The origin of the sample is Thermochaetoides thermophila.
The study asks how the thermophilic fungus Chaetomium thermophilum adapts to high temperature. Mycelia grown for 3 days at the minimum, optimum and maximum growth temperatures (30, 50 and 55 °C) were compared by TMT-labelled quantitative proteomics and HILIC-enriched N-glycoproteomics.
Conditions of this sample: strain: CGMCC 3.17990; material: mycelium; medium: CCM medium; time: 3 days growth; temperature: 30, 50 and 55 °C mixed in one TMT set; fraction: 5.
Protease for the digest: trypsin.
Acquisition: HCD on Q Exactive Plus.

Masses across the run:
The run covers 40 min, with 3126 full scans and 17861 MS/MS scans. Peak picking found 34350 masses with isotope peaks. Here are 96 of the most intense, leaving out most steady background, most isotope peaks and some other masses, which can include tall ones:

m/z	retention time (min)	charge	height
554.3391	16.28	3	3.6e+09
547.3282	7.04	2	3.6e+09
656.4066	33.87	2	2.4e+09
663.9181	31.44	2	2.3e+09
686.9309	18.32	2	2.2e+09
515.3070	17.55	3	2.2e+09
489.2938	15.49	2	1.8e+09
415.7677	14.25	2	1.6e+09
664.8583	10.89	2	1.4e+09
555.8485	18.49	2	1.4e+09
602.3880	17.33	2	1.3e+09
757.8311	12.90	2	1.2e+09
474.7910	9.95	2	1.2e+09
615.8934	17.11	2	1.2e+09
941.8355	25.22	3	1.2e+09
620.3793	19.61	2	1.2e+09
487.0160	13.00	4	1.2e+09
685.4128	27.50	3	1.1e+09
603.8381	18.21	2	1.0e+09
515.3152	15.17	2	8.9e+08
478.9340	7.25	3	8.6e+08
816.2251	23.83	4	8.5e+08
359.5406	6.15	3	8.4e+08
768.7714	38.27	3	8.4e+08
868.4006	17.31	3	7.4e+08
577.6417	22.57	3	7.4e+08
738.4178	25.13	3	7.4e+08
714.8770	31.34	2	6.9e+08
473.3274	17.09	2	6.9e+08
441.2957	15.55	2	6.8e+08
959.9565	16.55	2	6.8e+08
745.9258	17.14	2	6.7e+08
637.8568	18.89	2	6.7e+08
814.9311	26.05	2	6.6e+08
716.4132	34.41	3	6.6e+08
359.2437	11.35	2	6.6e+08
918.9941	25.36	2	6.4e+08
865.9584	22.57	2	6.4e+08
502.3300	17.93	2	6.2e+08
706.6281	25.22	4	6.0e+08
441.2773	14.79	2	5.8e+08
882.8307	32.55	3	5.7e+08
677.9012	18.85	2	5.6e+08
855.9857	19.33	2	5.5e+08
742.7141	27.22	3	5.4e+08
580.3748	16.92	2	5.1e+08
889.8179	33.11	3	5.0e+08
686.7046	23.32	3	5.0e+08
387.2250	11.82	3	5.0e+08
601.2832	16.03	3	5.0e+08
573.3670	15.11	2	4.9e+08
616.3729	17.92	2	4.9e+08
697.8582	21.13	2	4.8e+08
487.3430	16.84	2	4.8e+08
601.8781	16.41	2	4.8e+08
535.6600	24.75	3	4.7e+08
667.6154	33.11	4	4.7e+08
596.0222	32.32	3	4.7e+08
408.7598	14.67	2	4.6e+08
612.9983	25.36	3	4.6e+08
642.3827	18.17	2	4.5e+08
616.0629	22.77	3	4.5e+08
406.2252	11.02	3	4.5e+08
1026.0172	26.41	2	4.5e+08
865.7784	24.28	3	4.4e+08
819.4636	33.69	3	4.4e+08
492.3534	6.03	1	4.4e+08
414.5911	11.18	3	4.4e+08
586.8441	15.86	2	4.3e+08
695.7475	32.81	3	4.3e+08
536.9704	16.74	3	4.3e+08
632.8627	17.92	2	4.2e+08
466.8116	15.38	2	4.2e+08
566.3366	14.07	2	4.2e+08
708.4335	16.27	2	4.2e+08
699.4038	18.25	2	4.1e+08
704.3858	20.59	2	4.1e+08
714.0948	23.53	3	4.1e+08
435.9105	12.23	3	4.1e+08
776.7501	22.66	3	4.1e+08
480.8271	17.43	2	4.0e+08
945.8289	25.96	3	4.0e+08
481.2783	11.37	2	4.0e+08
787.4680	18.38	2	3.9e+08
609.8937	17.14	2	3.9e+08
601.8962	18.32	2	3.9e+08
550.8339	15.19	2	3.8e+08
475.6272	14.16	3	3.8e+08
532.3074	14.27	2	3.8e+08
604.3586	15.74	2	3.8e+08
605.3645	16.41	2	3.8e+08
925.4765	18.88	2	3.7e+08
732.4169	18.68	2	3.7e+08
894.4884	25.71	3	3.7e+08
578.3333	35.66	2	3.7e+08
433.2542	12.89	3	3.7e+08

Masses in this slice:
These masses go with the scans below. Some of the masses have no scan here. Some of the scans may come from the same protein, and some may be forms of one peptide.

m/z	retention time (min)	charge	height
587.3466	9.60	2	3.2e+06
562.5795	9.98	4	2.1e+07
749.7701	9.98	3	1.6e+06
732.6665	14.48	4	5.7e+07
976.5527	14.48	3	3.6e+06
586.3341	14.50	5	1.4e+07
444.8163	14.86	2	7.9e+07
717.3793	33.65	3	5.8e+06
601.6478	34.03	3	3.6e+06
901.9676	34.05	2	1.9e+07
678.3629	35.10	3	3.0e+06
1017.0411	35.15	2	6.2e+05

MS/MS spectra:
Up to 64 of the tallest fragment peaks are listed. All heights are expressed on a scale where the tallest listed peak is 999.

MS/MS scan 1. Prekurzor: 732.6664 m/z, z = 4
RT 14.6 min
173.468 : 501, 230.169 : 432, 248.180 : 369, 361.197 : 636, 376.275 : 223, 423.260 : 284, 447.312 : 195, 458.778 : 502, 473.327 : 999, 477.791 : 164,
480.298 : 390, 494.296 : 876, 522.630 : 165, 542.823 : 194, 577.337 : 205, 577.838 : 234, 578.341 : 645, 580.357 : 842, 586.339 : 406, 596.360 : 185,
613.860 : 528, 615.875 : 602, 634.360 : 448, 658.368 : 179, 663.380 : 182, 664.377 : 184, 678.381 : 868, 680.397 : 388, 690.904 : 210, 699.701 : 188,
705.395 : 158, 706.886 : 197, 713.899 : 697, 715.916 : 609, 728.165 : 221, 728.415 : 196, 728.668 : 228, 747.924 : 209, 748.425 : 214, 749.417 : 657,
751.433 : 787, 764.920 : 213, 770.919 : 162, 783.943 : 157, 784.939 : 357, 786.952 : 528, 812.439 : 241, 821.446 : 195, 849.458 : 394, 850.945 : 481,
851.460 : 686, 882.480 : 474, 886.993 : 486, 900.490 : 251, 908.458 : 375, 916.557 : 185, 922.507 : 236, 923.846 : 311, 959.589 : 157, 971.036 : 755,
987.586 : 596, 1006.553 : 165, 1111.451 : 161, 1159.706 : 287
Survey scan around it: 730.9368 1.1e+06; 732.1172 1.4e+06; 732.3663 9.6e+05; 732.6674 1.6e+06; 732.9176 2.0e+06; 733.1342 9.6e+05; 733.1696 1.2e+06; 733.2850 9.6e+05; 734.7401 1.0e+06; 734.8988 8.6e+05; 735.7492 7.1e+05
Top hit: (tmt)-K(tmt)EEAAPAAEAAAEAPK(tmt)EEAK(tmt) (confidence 99%)
Protein: Meiotic expression up-regulated protein 6 PH domain-containing protein (CTHT_0073550, G0SHV9, Chaetomium thermophilum)
Marked peaks:
m/z 230.17: whole tag
m/z 376.28: y1
m/z 423.26: b3 2+
m/z 447.31: y2
m/z 458.78: b4 2+
m/z 494.30: b5 2+
m/z 542.82: b6 2+
m/z 578.34: b7 2+
m/z 580.36: y6 2+
m/z 613.86: b8 2+
m/z 615.88: y7 2+
m/z 678.38: b9 2+
m/z 680.40: y8 2+
m/z 705.40: y4
m/z 713.90: b10 2+
m/z 715.92: y9 2+
m/z 728.17: precursor-H2O 4+
m/z 728.42: precursor-NH3 4+
m/z 728.67: precursor-NH3 4+ isotope
m/z 749.42: b11 2+
m/z 751.43: y10 2+
m/z 784.94: b12 2+
m/z 786.95: y11 2+
m/z 849.46: b13 2+
m/z 886.99: y13 2+
m/z 916.56: b4
m/z 922.51: y14 2+
m/z 959.59: a5
m/z 971.04: y15 2+
m/z 987.59: b5
m/z 1006.55: y16 2+
m/z 1159.71: y6

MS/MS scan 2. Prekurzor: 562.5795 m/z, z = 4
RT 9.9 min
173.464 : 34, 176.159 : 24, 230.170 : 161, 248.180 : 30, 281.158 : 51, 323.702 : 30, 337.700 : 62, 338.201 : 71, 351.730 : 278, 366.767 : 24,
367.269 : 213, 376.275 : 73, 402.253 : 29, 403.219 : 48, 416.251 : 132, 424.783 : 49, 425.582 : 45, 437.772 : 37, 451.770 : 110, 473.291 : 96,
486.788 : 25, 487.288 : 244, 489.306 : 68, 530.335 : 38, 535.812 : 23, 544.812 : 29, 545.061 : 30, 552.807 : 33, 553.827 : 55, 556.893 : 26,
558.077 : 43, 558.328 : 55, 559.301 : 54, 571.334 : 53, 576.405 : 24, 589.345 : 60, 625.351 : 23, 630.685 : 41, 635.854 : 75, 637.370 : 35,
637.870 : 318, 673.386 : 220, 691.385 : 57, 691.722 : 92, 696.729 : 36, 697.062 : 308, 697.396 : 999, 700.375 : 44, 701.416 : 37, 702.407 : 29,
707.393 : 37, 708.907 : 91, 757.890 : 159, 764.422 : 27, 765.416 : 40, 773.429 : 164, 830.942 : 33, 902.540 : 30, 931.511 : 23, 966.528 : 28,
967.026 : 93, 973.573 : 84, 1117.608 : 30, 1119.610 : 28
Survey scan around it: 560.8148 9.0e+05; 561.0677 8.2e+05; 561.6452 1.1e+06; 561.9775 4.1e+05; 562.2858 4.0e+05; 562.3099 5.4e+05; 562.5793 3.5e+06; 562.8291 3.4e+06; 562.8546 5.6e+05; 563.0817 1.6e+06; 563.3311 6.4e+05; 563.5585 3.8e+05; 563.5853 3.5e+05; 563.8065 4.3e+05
Top hit: (tmt)-K(tmt)DEAAPAEEDK(tmt)K(tmt) (confidence 99%)
Protein: Meiotic expression up-regulated protein 6 PH domain-containing protein (CTHT_0073550, G0SHV9, Chaetomium thermophilum)
Marked peaks:
m/z 230.17: whole tag
m/z 351.73: b2 2+
m/z 367.27: y2 2+
m/z 376.28: y1
m/z 416.25: b3 2+
m/z 424.78: y3 2+
m/z 425.58: y7 3+
m/z 451.77: b4 2+
m/z 473.29: internal DK(tmt)
m/z 487.29: b5 2+
m/z 489.31: y4 2+
m/z 535.81: b6 2+
m/z 553.83: y5 2+
m/z 558.08: precursor-H2O 4+
m/z 558.33: precursor-NH3 4+
m/z 571.33: b7 2+
m/z 589.35: y6 2+
m/z 635.85: b8 2+
m/z 637.87: y7 2+
m/z 673.39: y8 2+
m/z 700.38: b9 2+
m/z 708.91: y9 2+
m/z 757.89: b10 2+
m/z 764.42: y10-H2O 2+
m/z 773.43: y10 2+
m/z 830.94: y11 2+
m/z 902.54: b4
m/z 973.57: b5

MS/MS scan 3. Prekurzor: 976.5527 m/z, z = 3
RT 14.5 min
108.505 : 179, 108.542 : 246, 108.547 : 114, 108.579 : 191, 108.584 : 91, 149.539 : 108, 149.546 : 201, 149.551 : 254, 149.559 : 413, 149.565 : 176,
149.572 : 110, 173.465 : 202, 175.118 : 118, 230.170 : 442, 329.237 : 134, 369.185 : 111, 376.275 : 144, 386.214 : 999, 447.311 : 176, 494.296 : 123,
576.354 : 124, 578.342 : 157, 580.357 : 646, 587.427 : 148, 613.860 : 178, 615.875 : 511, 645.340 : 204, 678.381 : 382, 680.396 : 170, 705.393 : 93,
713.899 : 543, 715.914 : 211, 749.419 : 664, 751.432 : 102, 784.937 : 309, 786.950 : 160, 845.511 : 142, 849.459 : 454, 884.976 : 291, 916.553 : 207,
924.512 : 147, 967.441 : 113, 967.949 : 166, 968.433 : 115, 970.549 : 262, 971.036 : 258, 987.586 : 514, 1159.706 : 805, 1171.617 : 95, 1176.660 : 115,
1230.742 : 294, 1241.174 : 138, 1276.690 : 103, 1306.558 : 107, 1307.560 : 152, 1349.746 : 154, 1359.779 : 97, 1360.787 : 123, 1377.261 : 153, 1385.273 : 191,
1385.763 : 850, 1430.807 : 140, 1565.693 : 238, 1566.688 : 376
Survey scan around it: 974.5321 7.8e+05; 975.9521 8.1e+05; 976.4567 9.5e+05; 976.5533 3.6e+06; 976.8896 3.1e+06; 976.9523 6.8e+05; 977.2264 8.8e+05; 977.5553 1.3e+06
Same neutral mass as scan 1, at another charge and at about the same time. Recurring here: that scan's y6, y6 2+, y7 2+, y8 2+, y9 2+, y10 2+, y11 2+ and y15 2+.
Top hit: (tmt)-K(tmt)EEAAPAAEAAAEAPK(tmt)EEAK(tmt) (confidence 99%)
Protein: Meiotic expression up-regulated protein 6 PH domain-containing protein (CTHT_0073550, G0SHV9, Chaetomium thermophilum)
Marked peaks:
m/z 230.17: whole tag
m/z 376.28: y1
m/z 447.31: y2
m/z 494.30: b5 2+
m/z 576.35: y3
m/z 578.34: b7 2+
m/z 580.36: y6 2+
m/z 587.43: b1
m/z 613.86: b8 2+
m/z 615.88: y7 2+
m/z 678.38: b9 2+
m/z 680.40: y8 2+
m/z 705.39: y4
m/z 713.90: b10 2+
m/z 715.91: y9 2+
m/z 749.42: b11 2+
m/z 751.43: y10 2+
m/z 784.94: b12 2+
m/z 786.95: y11 2+
m/z 845.51: b3
m/z 849.46: b13 2+
m/z 884.98: b14 2+
m/z 916.55: b4
m/z 970.55: precursor-H2O 3+
m/z 971.04: y15 2+
m/z 987.59: b5
m/z 1159.71: y6
m/z 1176.66: b17 2+
m/z 1230.74: y7
m/z 1241.17: b18 2+
m/z 1276.69: b19 2+
m/z 1359.78: y8
m/z 1360.79: y8 isotope

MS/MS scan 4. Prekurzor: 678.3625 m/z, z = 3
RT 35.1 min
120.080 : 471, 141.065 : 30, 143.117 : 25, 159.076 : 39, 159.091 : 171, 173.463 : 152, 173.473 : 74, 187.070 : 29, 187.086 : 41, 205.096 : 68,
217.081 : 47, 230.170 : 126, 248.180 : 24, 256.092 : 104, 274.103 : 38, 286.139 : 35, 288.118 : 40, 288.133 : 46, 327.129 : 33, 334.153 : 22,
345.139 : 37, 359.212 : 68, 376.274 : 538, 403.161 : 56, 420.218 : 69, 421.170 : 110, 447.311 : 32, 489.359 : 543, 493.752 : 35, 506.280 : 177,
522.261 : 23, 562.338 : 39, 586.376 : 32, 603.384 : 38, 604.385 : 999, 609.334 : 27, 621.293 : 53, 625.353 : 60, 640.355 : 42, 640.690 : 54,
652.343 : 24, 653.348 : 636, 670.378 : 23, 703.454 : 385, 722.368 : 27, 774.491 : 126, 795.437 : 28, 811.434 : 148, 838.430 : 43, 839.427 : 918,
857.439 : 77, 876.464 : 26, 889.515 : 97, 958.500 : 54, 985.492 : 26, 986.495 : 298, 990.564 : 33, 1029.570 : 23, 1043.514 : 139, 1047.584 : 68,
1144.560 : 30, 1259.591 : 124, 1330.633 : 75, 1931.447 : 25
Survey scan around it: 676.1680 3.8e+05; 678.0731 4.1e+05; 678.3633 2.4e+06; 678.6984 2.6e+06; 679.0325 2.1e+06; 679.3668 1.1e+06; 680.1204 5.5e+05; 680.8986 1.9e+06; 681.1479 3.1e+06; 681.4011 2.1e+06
Top hit: (tmt)-Q(deam)FFWFGTDAVDLK(tmt) (confidence 99%)
Protein: Meiotic expression up-regulated protein 6 PH domain-containing protein (CTHT_0073550, G0SHV9, Chaetomium thermophilum)
Marked peaks:
m/z 120.08: imm F
m/z 141.07: internal GT-H2O
m/z 159.08: internal GT
m/z 159.09: imm W
m/z 187.07: internal DA
m/z 205.10: internal FG
m/z 217.08: internal TD
m/z 230.17: whole tag
m/z 256.09: internal GTD-H2O
m/z 274.10: internal GTD
m/z 286.14: internal DAV
m/z 288.12: internal TDA
m/z 334.15: internal FW
m/z 345.14: internal GTDA
m/z 359.21: b1
m/z 376.27: y1
m/z 421.17: internal FGTD
m/z 489.36: y2
m/z 506.28: b2
m/z 586.38: y3-H2O
m/z 604.39: y3
m/z 625.35: a3
m/z 653.35: b3
m/z 703.45: y4
m/z 774.49: y5
m/z 811.43: a4
m/z 839.43: b4
m/z 889.52: y6
m/z 958.50: a5
m/z 986.50: b5
m/z 990.56: y7
m/z 1029.57: y8-H2O
m/z 1043.51: b6
m/z 1047.58: y8
m/z 1144.56: b7
m/z 1259.59: b8
m/z 1330.63: b9

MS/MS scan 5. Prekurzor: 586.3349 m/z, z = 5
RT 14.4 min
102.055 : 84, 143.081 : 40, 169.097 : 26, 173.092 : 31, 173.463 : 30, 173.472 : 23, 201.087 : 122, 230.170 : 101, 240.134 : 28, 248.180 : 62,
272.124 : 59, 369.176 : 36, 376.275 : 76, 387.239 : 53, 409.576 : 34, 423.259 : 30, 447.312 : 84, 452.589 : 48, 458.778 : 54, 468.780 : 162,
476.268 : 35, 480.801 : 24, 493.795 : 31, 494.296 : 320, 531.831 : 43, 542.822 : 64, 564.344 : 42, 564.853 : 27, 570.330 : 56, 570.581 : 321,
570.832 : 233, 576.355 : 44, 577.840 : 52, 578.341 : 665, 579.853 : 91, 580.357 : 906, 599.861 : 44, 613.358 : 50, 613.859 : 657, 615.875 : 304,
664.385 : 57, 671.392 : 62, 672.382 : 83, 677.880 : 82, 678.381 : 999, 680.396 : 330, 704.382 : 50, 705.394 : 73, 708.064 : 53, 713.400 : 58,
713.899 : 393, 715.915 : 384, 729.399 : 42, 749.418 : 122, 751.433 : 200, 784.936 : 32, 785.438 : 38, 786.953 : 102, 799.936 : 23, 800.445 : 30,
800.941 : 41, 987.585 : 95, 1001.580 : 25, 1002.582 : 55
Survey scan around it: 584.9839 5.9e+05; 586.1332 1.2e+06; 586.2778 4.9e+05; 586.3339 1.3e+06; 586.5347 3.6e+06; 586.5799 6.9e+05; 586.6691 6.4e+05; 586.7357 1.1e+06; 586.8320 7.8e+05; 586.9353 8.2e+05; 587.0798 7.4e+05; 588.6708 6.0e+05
The same neutral mass as scan 1, in a different charge state and at about the same time. The peaks in common include that scan's y2, y4, y6 2+, y7 2+, y8 2+, y9 2+, y10 2+ and y11 2+.
Top hit: (tmt)-K(tmt)EEAAPAAEAAAEAPK(tmt)EEAK(tmt) (confidence 99%)
Protein: Meiotic expression up-regulated protein 6 PH domain-containing protein (CTHT_0073550, G0SHV9, Chaetomium thermophilum)
Marked peaks:
m/z 102.06: imm E
m/z 143.08: internal AA
m/z 169.10: internal AP
m/z 173.09: internal EA-CO
m/z 201.09: internal EA
m/z 230.17: whole tag
m/z 240.13: internal AAP
m/z 272.12: internal EAA
m/z 369.18: internal EAAP
m/z 376.28: y1
m/z 387.24: y6 3+
m/z 423.26: b3 2+
m/z 447.31: y2
m/z 458.78: b4 2+
m/z 494.30: b5 2+
m/z 531.83: y5 2+
m/z 542.82: b6 2+
m/z 576.36: y3
m/z 578.34: b7 2+
m/z 580.36: y6 2+
m/z 613.86: b8 2+
m/z 615.88: y7 2+
m/z 671.39: y8-H2O 2+
m/z 678.38: b9 2+
m/z 680.40: y8 2+
m/z 705.39: y4
m/z 713.40: internal PK(tmt)EE
m/z 713.90: b10 2+
m/z 715.92: y9 2+
m/z 749.42: b11 2+
m/z 751.43: y10 2+
m/z 784.94: b12 2+
m/z 785.44: b12 2+ isotope
m/z 786.95: y11 2+
m/z 987.59: b5

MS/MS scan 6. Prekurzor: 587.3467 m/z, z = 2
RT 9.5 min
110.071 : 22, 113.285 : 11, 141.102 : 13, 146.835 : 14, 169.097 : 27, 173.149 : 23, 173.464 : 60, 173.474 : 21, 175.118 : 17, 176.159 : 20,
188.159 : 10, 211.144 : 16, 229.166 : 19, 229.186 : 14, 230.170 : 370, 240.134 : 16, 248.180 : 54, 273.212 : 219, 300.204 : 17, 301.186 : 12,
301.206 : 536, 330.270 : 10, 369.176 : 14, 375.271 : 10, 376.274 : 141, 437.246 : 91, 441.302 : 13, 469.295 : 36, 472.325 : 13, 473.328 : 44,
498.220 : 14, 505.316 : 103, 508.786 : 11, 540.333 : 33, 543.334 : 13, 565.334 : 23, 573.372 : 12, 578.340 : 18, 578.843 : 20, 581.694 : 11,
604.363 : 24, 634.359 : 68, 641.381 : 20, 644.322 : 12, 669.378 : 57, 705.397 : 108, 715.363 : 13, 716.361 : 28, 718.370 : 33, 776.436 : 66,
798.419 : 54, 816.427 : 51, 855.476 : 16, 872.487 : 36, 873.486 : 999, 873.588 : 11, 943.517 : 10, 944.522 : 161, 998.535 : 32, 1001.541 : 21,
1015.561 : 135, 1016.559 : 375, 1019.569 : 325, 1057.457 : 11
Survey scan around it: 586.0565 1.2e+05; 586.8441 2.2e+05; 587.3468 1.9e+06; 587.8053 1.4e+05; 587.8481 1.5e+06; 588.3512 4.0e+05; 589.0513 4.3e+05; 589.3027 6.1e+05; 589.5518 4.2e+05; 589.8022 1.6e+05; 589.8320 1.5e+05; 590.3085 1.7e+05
Top hit: (tmt)-APAAEEK(tmt) (confidence 99%)
Protein: Meiotic expression up-regulated protein 6 PH domain-containing protein (CTHT_0073550, G0SHV9, Chaetomium thermophilum)
Marked peaks:
m/z 141.10: internal PA-CO
m/z 169.10: internal PA
m/z 230.17: whole tag
m/z 240.13: internal PAA
m/z 273.21: a1
m/z 301.21: b1
m/z 369.18: internal PAAE
m/z 376.27: y1
m/z 437.25: y6 2+
m/z 441.30: a3
m/z 469.30: b3
m/z 498.22: internal PAAEE
m/z 505.32: y2
m/z 540.33: b4
m/z 578.34: precursor-H2O 2+
m/z 578.84: precursor-H2O 2+ isotope
m/z 634.36: y3
m/z 641.38: a5
m/z 669.38: b5
m/z 705.40: y4
m/z 776.44: y5
m/z 798.42: b6
m/z 855.48: y6-H2O
m/z 873.49: y6

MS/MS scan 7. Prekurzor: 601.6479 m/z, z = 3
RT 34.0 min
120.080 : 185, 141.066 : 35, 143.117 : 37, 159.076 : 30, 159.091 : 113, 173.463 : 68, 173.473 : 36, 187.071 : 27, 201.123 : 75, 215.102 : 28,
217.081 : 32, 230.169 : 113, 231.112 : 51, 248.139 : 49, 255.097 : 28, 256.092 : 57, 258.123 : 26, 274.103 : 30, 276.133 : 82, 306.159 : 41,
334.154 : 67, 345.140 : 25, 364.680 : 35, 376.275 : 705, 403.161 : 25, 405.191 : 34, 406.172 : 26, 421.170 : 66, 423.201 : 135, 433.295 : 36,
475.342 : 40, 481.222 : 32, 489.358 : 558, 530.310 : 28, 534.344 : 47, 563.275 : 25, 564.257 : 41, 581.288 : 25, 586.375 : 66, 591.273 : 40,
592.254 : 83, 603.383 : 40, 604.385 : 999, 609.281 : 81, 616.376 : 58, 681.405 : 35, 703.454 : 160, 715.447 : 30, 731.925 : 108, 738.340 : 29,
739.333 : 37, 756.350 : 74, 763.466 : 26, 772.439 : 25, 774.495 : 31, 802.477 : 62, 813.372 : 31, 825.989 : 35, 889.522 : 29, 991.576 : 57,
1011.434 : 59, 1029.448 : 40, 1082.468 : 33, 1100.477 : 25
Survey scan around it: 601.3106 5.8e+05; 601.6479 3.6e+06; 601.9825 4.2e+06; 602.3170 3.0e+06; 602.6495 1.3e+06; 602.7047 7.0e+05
Relative to scan 4, the neutral mass is about 230.14 Da lighter. Shared peaks include scan 4's y1, y2, y3, y4, y5 and y6. Moved by the same mass: that scan's b2 to 276.13, b3 to 423.20, b4 to 609.28, b5 to 756.35, b6 to 813.37.
Top hit: QFFWFGTDAVDLK(tmt) (confidence 99%)
Protein: Meiotic expression up-regulated protein 6 PH domain-containing protein (CTHT_0073550, G0SHV9, Chaetomium thermophilum)
Marked peaks:
m/z 120.08: imm F
m/z 141.07: internal GT-H2O
m/z 159.08: internal GT
m/z 159.09: imm W
m/z 187.07: internal DA
m/z 215.10: internal VD
m/z 217.08: internal TD
m/z 230.17: whole tag
m/z 248.14: a2
m/z 256.09: internal GTD-H2O
m/z 258.12: b2-H2O
m/z 274.10: internal GTD
m/z 276.13: b2
m/z 306.16: internal FW-CO
m/z 334.15: internal FW
m/z 345.14: internal GTDA
m/z 376.28: y1
m/z 405.19: b3-H2O
m/z 406.17: b3-NH3
m/z 421.17: internal FGTD
m/z 423.20: b3
m/z 481.22: internal FFW
m/z 489.36: y2
m/z 581.29: a4
m/z 586.38: y3-H2O
m/z 591.27: b4-H2O
m/z 592.25: b4-NH3
m/z 604.39: y3
m/z 609.28: b4
m/z 703.45: y4
m/z 738.34: b5-H2O
m/z 756.35: b5
m/z 774.50: y5
m/z 813.37: b6
m/z 889.52: y6
m/z 1011.43: b8-H2O
m/z 1029.45: b8
m/z 1082.47: b9-H2O
m/z 1100.48: b9

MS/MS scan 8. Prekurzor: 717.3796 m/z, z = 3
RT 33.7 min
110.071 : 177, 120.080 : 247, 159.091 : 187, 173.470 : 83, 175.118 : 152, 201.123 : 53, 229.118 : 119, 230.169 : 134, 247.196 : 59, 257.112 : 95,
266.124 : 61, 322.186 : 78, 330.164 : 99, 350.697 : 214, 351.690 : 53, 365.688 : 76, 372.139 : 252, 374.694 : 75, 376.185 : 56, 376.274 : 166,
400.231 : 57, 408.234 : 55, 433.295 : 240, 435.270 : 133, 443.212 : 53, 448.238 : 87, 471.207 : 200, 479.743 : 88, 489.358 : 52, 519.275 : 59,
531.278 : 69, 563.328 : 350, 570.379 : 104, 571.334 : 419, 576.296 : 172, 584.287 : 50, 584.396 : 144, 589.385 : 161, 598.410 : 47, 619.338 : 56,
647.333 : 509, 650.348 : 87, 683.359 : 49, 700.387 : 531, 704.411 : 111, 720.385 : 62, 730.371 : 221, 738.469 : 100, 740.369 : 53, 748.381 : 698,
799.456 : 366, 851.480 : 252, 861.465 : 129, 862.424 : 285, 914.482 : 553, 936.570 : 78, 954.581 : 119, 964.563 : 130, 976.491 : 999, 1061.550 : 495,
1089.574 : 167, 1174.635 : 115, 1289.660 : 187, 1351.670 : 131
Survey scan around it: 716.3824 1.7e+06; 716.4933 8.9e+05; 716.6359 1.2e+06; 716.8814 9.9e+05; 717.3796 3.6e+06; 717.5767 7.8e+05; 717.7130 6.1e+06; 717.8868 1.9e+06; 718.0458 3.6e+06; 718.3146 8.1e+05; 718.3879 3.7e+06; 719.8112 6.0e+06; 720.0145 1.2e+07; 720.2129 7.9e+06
Top hit: (tmt)-W(diox)AGATIDLFDVHQLFR (confidence 90%)
Protein: Carbohydrate esterase family 16 protein (CTHT_0038570, G0S8M1, Chaetomium thermophilum)
Marked peaks:
m/z 110.07: imm H
m/z 120.08: imm F
m/z 159.09: imm W
m/z 175.12: y1
m/z 201.12: internal ID-CO
m/z 229.12: internal ID
m/z 230.17: whole tag
m/z 266.12: internal HQ
m/z 322.19: y2
m/z 330.16: internal TID
m/z 350.70: y5 2+
m/z 376.19: internal DLF
m/z 400.23: y6 2+
m/z 435.27: y3
m/z 448.24: b1
m/z 519.28: b2
m/z 531.28: y8 2+
m/z 563.33: y4
m/z 576.30: b3
m/z 619.34: a4
m/z 647.33: b4
m/z 683.36: y5-NH3
m/z 700.39: y5
m/z 720.39: a5
m/z 730.37: b5-H2O
m/z 748.38: b5
m/z 799.46: y6
m/z 861.47: b6
m/z 914.48: y7
m/z 976.49: b7
m/z 1061.55: y8
m/z 1089.57: b8
m/z 1174.64: y9
m/z 1289.66: y10
m/z 1351.67: b10

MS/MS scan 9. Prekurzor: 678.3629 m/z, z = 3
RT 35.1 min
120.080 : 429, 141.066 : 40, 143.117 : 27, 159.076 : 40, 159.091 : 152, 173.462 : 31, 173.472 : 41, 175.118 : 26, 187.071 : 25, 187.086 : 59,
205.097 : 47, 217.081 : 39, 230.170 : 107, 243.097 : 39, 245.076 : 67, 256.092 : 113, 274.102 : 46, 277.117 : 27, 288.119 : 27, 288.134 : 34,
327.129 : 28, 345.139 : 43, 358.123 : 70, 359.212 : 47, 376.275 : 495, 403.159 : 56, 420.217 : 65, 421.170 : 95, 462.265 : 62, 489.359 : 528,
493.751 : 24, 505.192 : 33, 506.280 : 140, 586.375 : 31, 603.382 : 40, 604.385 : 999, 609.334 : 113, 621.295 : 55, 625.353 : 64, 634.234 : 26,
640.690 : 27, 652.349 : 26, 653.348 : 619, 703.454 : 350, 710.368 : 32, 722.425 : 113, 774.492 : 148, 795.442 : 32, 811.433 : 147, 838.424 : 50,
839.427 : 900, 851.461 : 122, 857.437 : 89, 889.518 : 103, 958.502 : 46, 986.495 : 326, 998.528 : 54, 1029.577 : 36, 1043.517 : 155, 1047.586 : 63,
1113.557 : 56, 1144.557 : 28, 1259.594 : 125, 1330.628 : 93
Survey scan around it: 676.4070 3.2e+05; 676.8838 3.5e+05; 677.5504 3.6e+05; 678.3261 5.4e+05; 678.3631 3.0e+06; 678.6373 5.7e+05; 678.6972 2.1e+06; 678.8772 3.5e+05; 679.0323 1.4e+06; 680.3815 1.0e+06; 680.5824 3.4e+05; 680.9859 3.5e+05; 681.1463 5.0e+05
Same precursor as scan 4 and at about the same time. Shared peaks include scan 4's b9, y1, y2, y3, y4, y5, y6 and y8.
Top hit: (tmt)-Q(deam)FFWFGTDAVDLK(tmt) (confidence 99%)
Protein: Meiotic expression up-regulated protein 6 PH domain-containing protein (CTHT_0073550, G0SHV9, Chaetomium thermophilum)
Marked peaks:
m/z 120.08: imm F
m/z 141.07: internal GT-H2O
m/z 159.08: internal GT
m/z 159.09: imm W
m/z 187.07: internal DA
m/z 205.10: internal FG
m/z 217.08: internal TD
m/z 230.17: whole tag
m/z 256.09: internal GTD-H2O
m/z 274.10: internal GTD
m/z 288.12: internal TDA
m/z 345.14: internal GTDA
m/z 359.21: b1
m/z 376.28: y1
m/z 421.17: internal FGTD
m/z 489.36: y2
m/z 506.28: b2
m/z 586.38: y3-H2O
m/z 604.39: y3
m/z 625.35: a3
m/z 653.35: b3
m/z 703.45: y4
m/z 774.49: y5
m/z 811.43: a4
m/z 839.43: b4
m/z 889.52: y6
m/z 958.50: a5
m/z 986.50: b5
m/z 1029.58: y8-H2O
m/z 1043.52: b6
m/z 1047.59: y8
m/z 1144.56: b7
m/z 1259.59: b8
m/z 1330.63: b9

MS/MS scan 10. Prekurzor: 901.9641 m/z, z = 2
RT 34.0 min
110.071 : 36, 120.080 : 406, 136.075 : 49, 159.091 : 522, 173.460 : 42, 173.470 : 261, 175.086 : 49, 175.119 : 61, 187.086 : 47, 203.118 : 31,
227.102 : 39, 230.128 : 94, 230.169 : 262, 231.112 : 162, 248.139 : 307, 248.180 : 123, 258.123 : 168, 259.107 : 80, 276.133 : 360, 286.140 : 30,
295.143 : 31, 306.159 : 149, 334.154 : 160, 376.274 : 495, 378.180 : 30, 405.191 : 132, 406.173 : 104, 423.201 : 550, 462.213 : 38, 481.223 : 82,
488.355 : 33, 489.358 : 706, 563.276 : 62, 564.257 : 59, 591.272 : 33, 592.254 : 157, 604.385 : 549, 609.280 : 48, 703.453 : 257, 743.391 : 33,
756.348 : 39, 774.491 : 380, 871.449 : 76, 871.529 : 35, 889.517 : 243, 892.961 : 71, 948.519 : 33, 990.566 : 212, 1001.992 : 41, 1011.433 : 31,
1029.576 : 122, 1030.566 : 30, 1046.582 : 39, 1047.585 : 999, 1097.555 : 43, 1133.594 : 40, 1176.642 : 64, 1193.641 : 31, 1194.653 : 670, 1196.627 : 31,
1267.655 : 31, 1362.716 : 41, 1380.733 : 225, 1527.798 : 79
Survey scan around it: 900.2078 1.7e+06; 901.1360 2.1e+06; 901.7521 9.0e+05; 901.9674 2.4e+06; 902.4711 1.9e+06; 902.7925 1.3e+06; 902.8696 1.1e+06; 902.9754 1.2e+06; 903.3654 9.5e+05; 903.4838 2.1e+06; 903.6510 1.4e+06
Same neutral mass as scan 7, at another charge and at about the same time. Shared peaks include scan 7's b4, b5, y1, y2, y3, y4, y5 and y6.
Top hit: QFFWFGTDAVDLK(tmt) (confidence 99%)
Protein: Meiotic expression up-regulated protein 6 PH domain-containing protein (CTHT_0073550, G0SHV9, Chaetomium thermophilum)
Marked peaks:
m/z 120.08: imm F
m/z 159.09: imm W
m/z 230.17: whole tag
m/z 248.14: a2
m/z 258.12: b2-H2O
m/z 259.11: b2-NH3
m/z 276.13: b2
m/z 286.14: internal DAV
m/z 295.14: internal FF
m/z 306.16: internal FW-CO
m/z 334.15: internal FW
m/z 376.27: y1
m/z 405.19: b3-H2O
m/z 406.17: b3-NH3
m/z 423.20: b3
m/z 481.22: internal FFW
m/z 489.36: y2
m/z 591.27: b4-H2O
m/z 592.25: b4-NH3
m/z 604.39: y3
m/z 609.28: b4
m/z 703.45: y4
m/z 756.35: b5
m/z 774.49: y5
m/z 889.52: y6
m/z 892.96: precursor-H2O 2+
m/z 990.57: y7
m/z 1011.43: b8-H2O
m/z 1029.58: y8-H2O
m/z 1030.57: y8-NH3
m/z 1047.59: y8
m/z 1176.64: y9-H2O
m/z 1194.65: y9
m/z 1362.72: y10-H2O
m/z 1380.73: y10
m/z 1527.80: y11

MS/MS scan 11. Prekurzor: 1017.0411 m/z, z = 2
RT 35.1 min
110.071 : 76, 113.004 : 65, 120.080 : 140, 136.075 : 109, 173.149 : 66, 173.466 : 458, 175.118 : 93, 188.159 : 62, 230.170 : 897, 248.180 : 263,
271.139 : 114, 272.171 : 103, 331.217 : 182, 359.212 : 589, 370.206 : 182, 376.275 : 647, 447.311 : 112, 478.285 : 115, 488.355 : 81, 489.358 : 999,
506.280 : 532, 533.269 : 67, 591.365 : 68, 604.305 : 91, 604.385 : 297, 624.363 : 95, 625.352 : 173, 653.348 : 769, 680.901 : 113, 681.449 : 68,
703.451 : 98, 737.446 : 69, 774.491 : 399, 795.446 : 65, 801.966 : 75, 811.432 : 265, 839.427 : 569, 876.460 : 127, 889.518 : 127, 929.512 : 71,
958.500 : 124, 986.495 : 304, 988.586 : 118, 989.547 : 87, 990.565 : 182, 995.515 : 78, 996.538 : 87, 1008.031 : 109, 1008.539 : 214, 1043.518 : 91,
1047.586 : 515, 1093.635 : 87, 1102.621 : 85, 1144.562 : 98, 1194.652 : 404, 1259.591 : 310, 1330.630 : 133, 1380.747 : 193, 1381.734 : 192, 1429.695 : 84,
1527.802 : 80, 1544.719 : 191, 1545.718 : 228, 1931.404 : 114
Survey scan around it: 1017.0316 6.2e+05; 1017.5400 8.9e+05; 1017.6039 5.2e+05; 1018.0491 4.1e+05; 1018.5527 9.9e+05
Same neutral mass as scan 9, in a different charge state and at about the same time. Shared peaks include scan 9's b9, y1, y2, y3, y4, y5, y6 and y8.
Top hit: (tmt)-Q(deam)FFWFGTDAVDLK(tmt) (confidence 99%)
Protein: Meiotic expression up-regulated protein 6 PH domain-containing protein (CTHT_0073550, G0SHV9, Chaetomium thermophilum)
Marked peaks:
m/z 120.08: imm F
m/z 230.17: whole tag
m/z 331.22: a1
m/z 359.21: b1
m/z 376.28: y1
m/z 478.29: a2
m/z 489.36: y2
m/z 506.28: b2
m/z 604.39: y3
m/z 625.35: a3
m/z 653.35: b3
m/z 703.45: y4
m/z 774.49: y5
m/z 811.43: a4
m/z 839.43: b4
m/z 889.52: y6
m/z 958.50: a5
m/z 986.50: b5
m/z 990.57: y7
m/z 1008.03: precursor-H2O 2+
m/z 1008.54: precursor-H2O 2+ isotope
m/z 1043.52: b6
m/z 1047.59: y8
m/z 1144.56: b7
m/z 1194.65: y9
m/z 1259.59: b8
m/z 1330.63: b9
m/z 1429.70: b10
m/z 1527.80: y11
m/z 1544.72: b11
m/z 1545.72: b11 isotope

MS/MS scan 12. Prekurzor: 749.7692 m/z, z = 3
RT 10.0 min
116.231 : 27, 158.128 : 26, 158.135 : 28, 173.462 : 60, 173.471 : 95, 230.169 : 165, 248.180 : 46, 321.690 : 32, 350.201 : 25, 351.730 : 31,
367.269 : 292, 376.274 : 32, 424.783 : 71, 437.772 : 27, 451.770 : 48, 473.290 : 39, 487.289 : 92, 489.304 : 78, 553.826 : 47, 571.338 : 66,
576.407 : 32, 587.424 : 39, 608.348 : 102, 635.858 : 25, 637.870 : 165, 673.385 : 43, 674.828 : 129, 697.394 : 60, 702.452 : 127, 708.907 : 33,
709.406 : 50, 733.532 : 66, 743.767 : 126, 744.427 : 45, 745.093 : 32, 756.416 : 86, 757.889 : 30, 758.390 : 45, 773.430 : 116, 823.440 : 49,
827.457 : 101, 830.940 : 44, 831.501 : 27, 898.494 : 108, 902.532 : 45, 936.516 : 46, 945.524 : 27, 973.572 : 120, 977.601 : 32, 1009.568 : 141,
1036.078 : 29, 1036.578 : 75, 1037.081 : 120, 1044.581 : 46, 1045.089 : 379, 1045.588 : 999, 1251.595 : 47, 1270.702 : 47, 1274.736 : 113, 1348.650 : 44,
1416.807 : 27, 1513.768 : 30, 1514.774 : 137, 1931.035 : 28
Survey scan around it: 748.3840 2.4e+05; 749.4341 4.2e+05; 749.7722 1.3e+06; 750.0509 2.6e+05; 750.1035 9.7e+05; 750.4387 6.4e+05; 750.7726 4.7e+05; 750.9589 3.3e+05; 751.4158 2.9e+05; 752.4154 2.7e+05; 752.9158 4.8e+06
Same neutral mass as scan 2, in a different charge state and at about the same time. The peaks in common include that scan's y3 2+, y4 2+, y5 2+, y7 2+, y8 2+, y9 2+, y10 2+ and y11 2+.
Top hit: (tmt)-K(tmt)DEAAPAEEDK(tmt)K(tmt) (confidence 99%)
Protein: Meiotic expression up-regulated protein 6 PH domain-containing protein (CTHT_0073550, G0SHV9, Chaetomium thermophilum)
Marked peaks:
m/z 230.17: whole tag
m/z 351.73: b2 2+
m/z 367.27: y2 2+
m/z 376.27: y1
m/z 424.78: y3 2+
m/z 451.77: b4 2+
m/z 487.29: b5 2+
m/z 489.30: y4 2+
m/z 553.83: y5 2+
m/z 571.34: b7 2+
m/z 587.42: b1
m/z 635.86: b8 2+
m/z 637.87: y7 2+
m/z 673.39: y8 2+
m/z 702.45: b2
m/z 708.91: y9 2+
m/z 709.41: y9 2+ isotope
m/z 733.53: y2
m/z 743.77: precursor-H2O 3+
m/z 757.89: b10 2+
m/z 758.39: b10 2+ isotope
m/z 773.43: y10 2+
m/z 830.94: y11 2+
m/z 831.50: b3
m/z 902.53: b4
m/z 936.52: b11 2+
m/z 973.57: b5
m/z 977.60: y4
m/z 1270.70: b8
m/z 1274.74: y7
m/z 1416.81: y9
m/z 1514.77: b10

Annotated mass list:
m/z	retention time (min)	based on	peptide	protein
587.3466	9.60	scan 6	(tmt)-APAAEEK(tmt)	Meiotic expression up-regulated protein 6 PH domain-containing protein (G0SHV9)
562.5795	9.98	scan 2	(tmt)-K(tmt)DEAAPAEEDK(tmt)K(tmt)	Meiotic expression up-regulated protein 6 PH domain-containing protein (G0SHV9)
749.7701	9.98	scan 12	(tmt)-K(tmt)DEAAPAEEDK(tmt)K(tmt)	Meiotic expression up-regulated protein 6 PH domain-containing protein (G0SHV9)
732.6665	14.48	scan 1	(tmt)-K(tmt)EEAAPAAEAAAEAPK(tmt)EEAK(tmt)	Meiotic expression up-regulated protein 6 PH domain-containing protein (G0SHV9)
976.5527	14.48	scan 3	(tmt)-K(tmt)EEAAPAAEAAAEAPK(tmt)EEAK(tmt)	Meiotic expression up-regulated protein 6 PH domain-containing protein (G0SHV9)
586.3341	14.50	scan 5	(tmt)-K(tmt)EEAAPAAEAAAEAPK(tmt)EEAK(tmt)	Meiotic expression up-regulated protein 6 PH domain-containing protein (G0SHV9)
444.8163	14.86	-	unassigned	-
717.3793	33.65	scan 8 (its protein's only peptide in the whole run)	(tmt)-W(diox)AGATIDLFDVHQLFR	Carbohydrate esterase family 16 protein (G0S8M1) (rests on one peptide)
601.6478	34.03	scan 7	QFFWFGTDAVDLK(tmt)	Meiotic expression up-regulated protein 6 PH domain-containing protein (G0SHV9)
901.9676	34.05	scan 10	QFFWFGTDAVDLK(tmt)	Meiotic expression up-regulated protein 6 PH domain-containing protein (G0SHV9)
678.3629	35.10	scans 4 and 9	(tmt)-Q(deam)FFWFGTDAVDLK(tmt)	Meiotic expression up-regulated protein 6 PH domain-containing protein (G0SHV9)
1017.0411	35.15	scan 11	(tmt)-Q(deam)FFWFGTDAVDLK(tmt)	Meiotic expression up-regulated protein 6 PH domain-containing protein (G0SHV9)

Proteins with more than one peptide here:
- Scans 1, 2, 3, 4, 5, 6, 7, 9, 10, 11 and 12: 4 peptides of Meiotic expression up-regulated protein 6 PH domain-containing protein (CTHT_0073550, G0SHV9, Chaetomium thermophilum). These scans cover residues 59-70, 96-108, 326-345 and 553-559 of its 578 residues.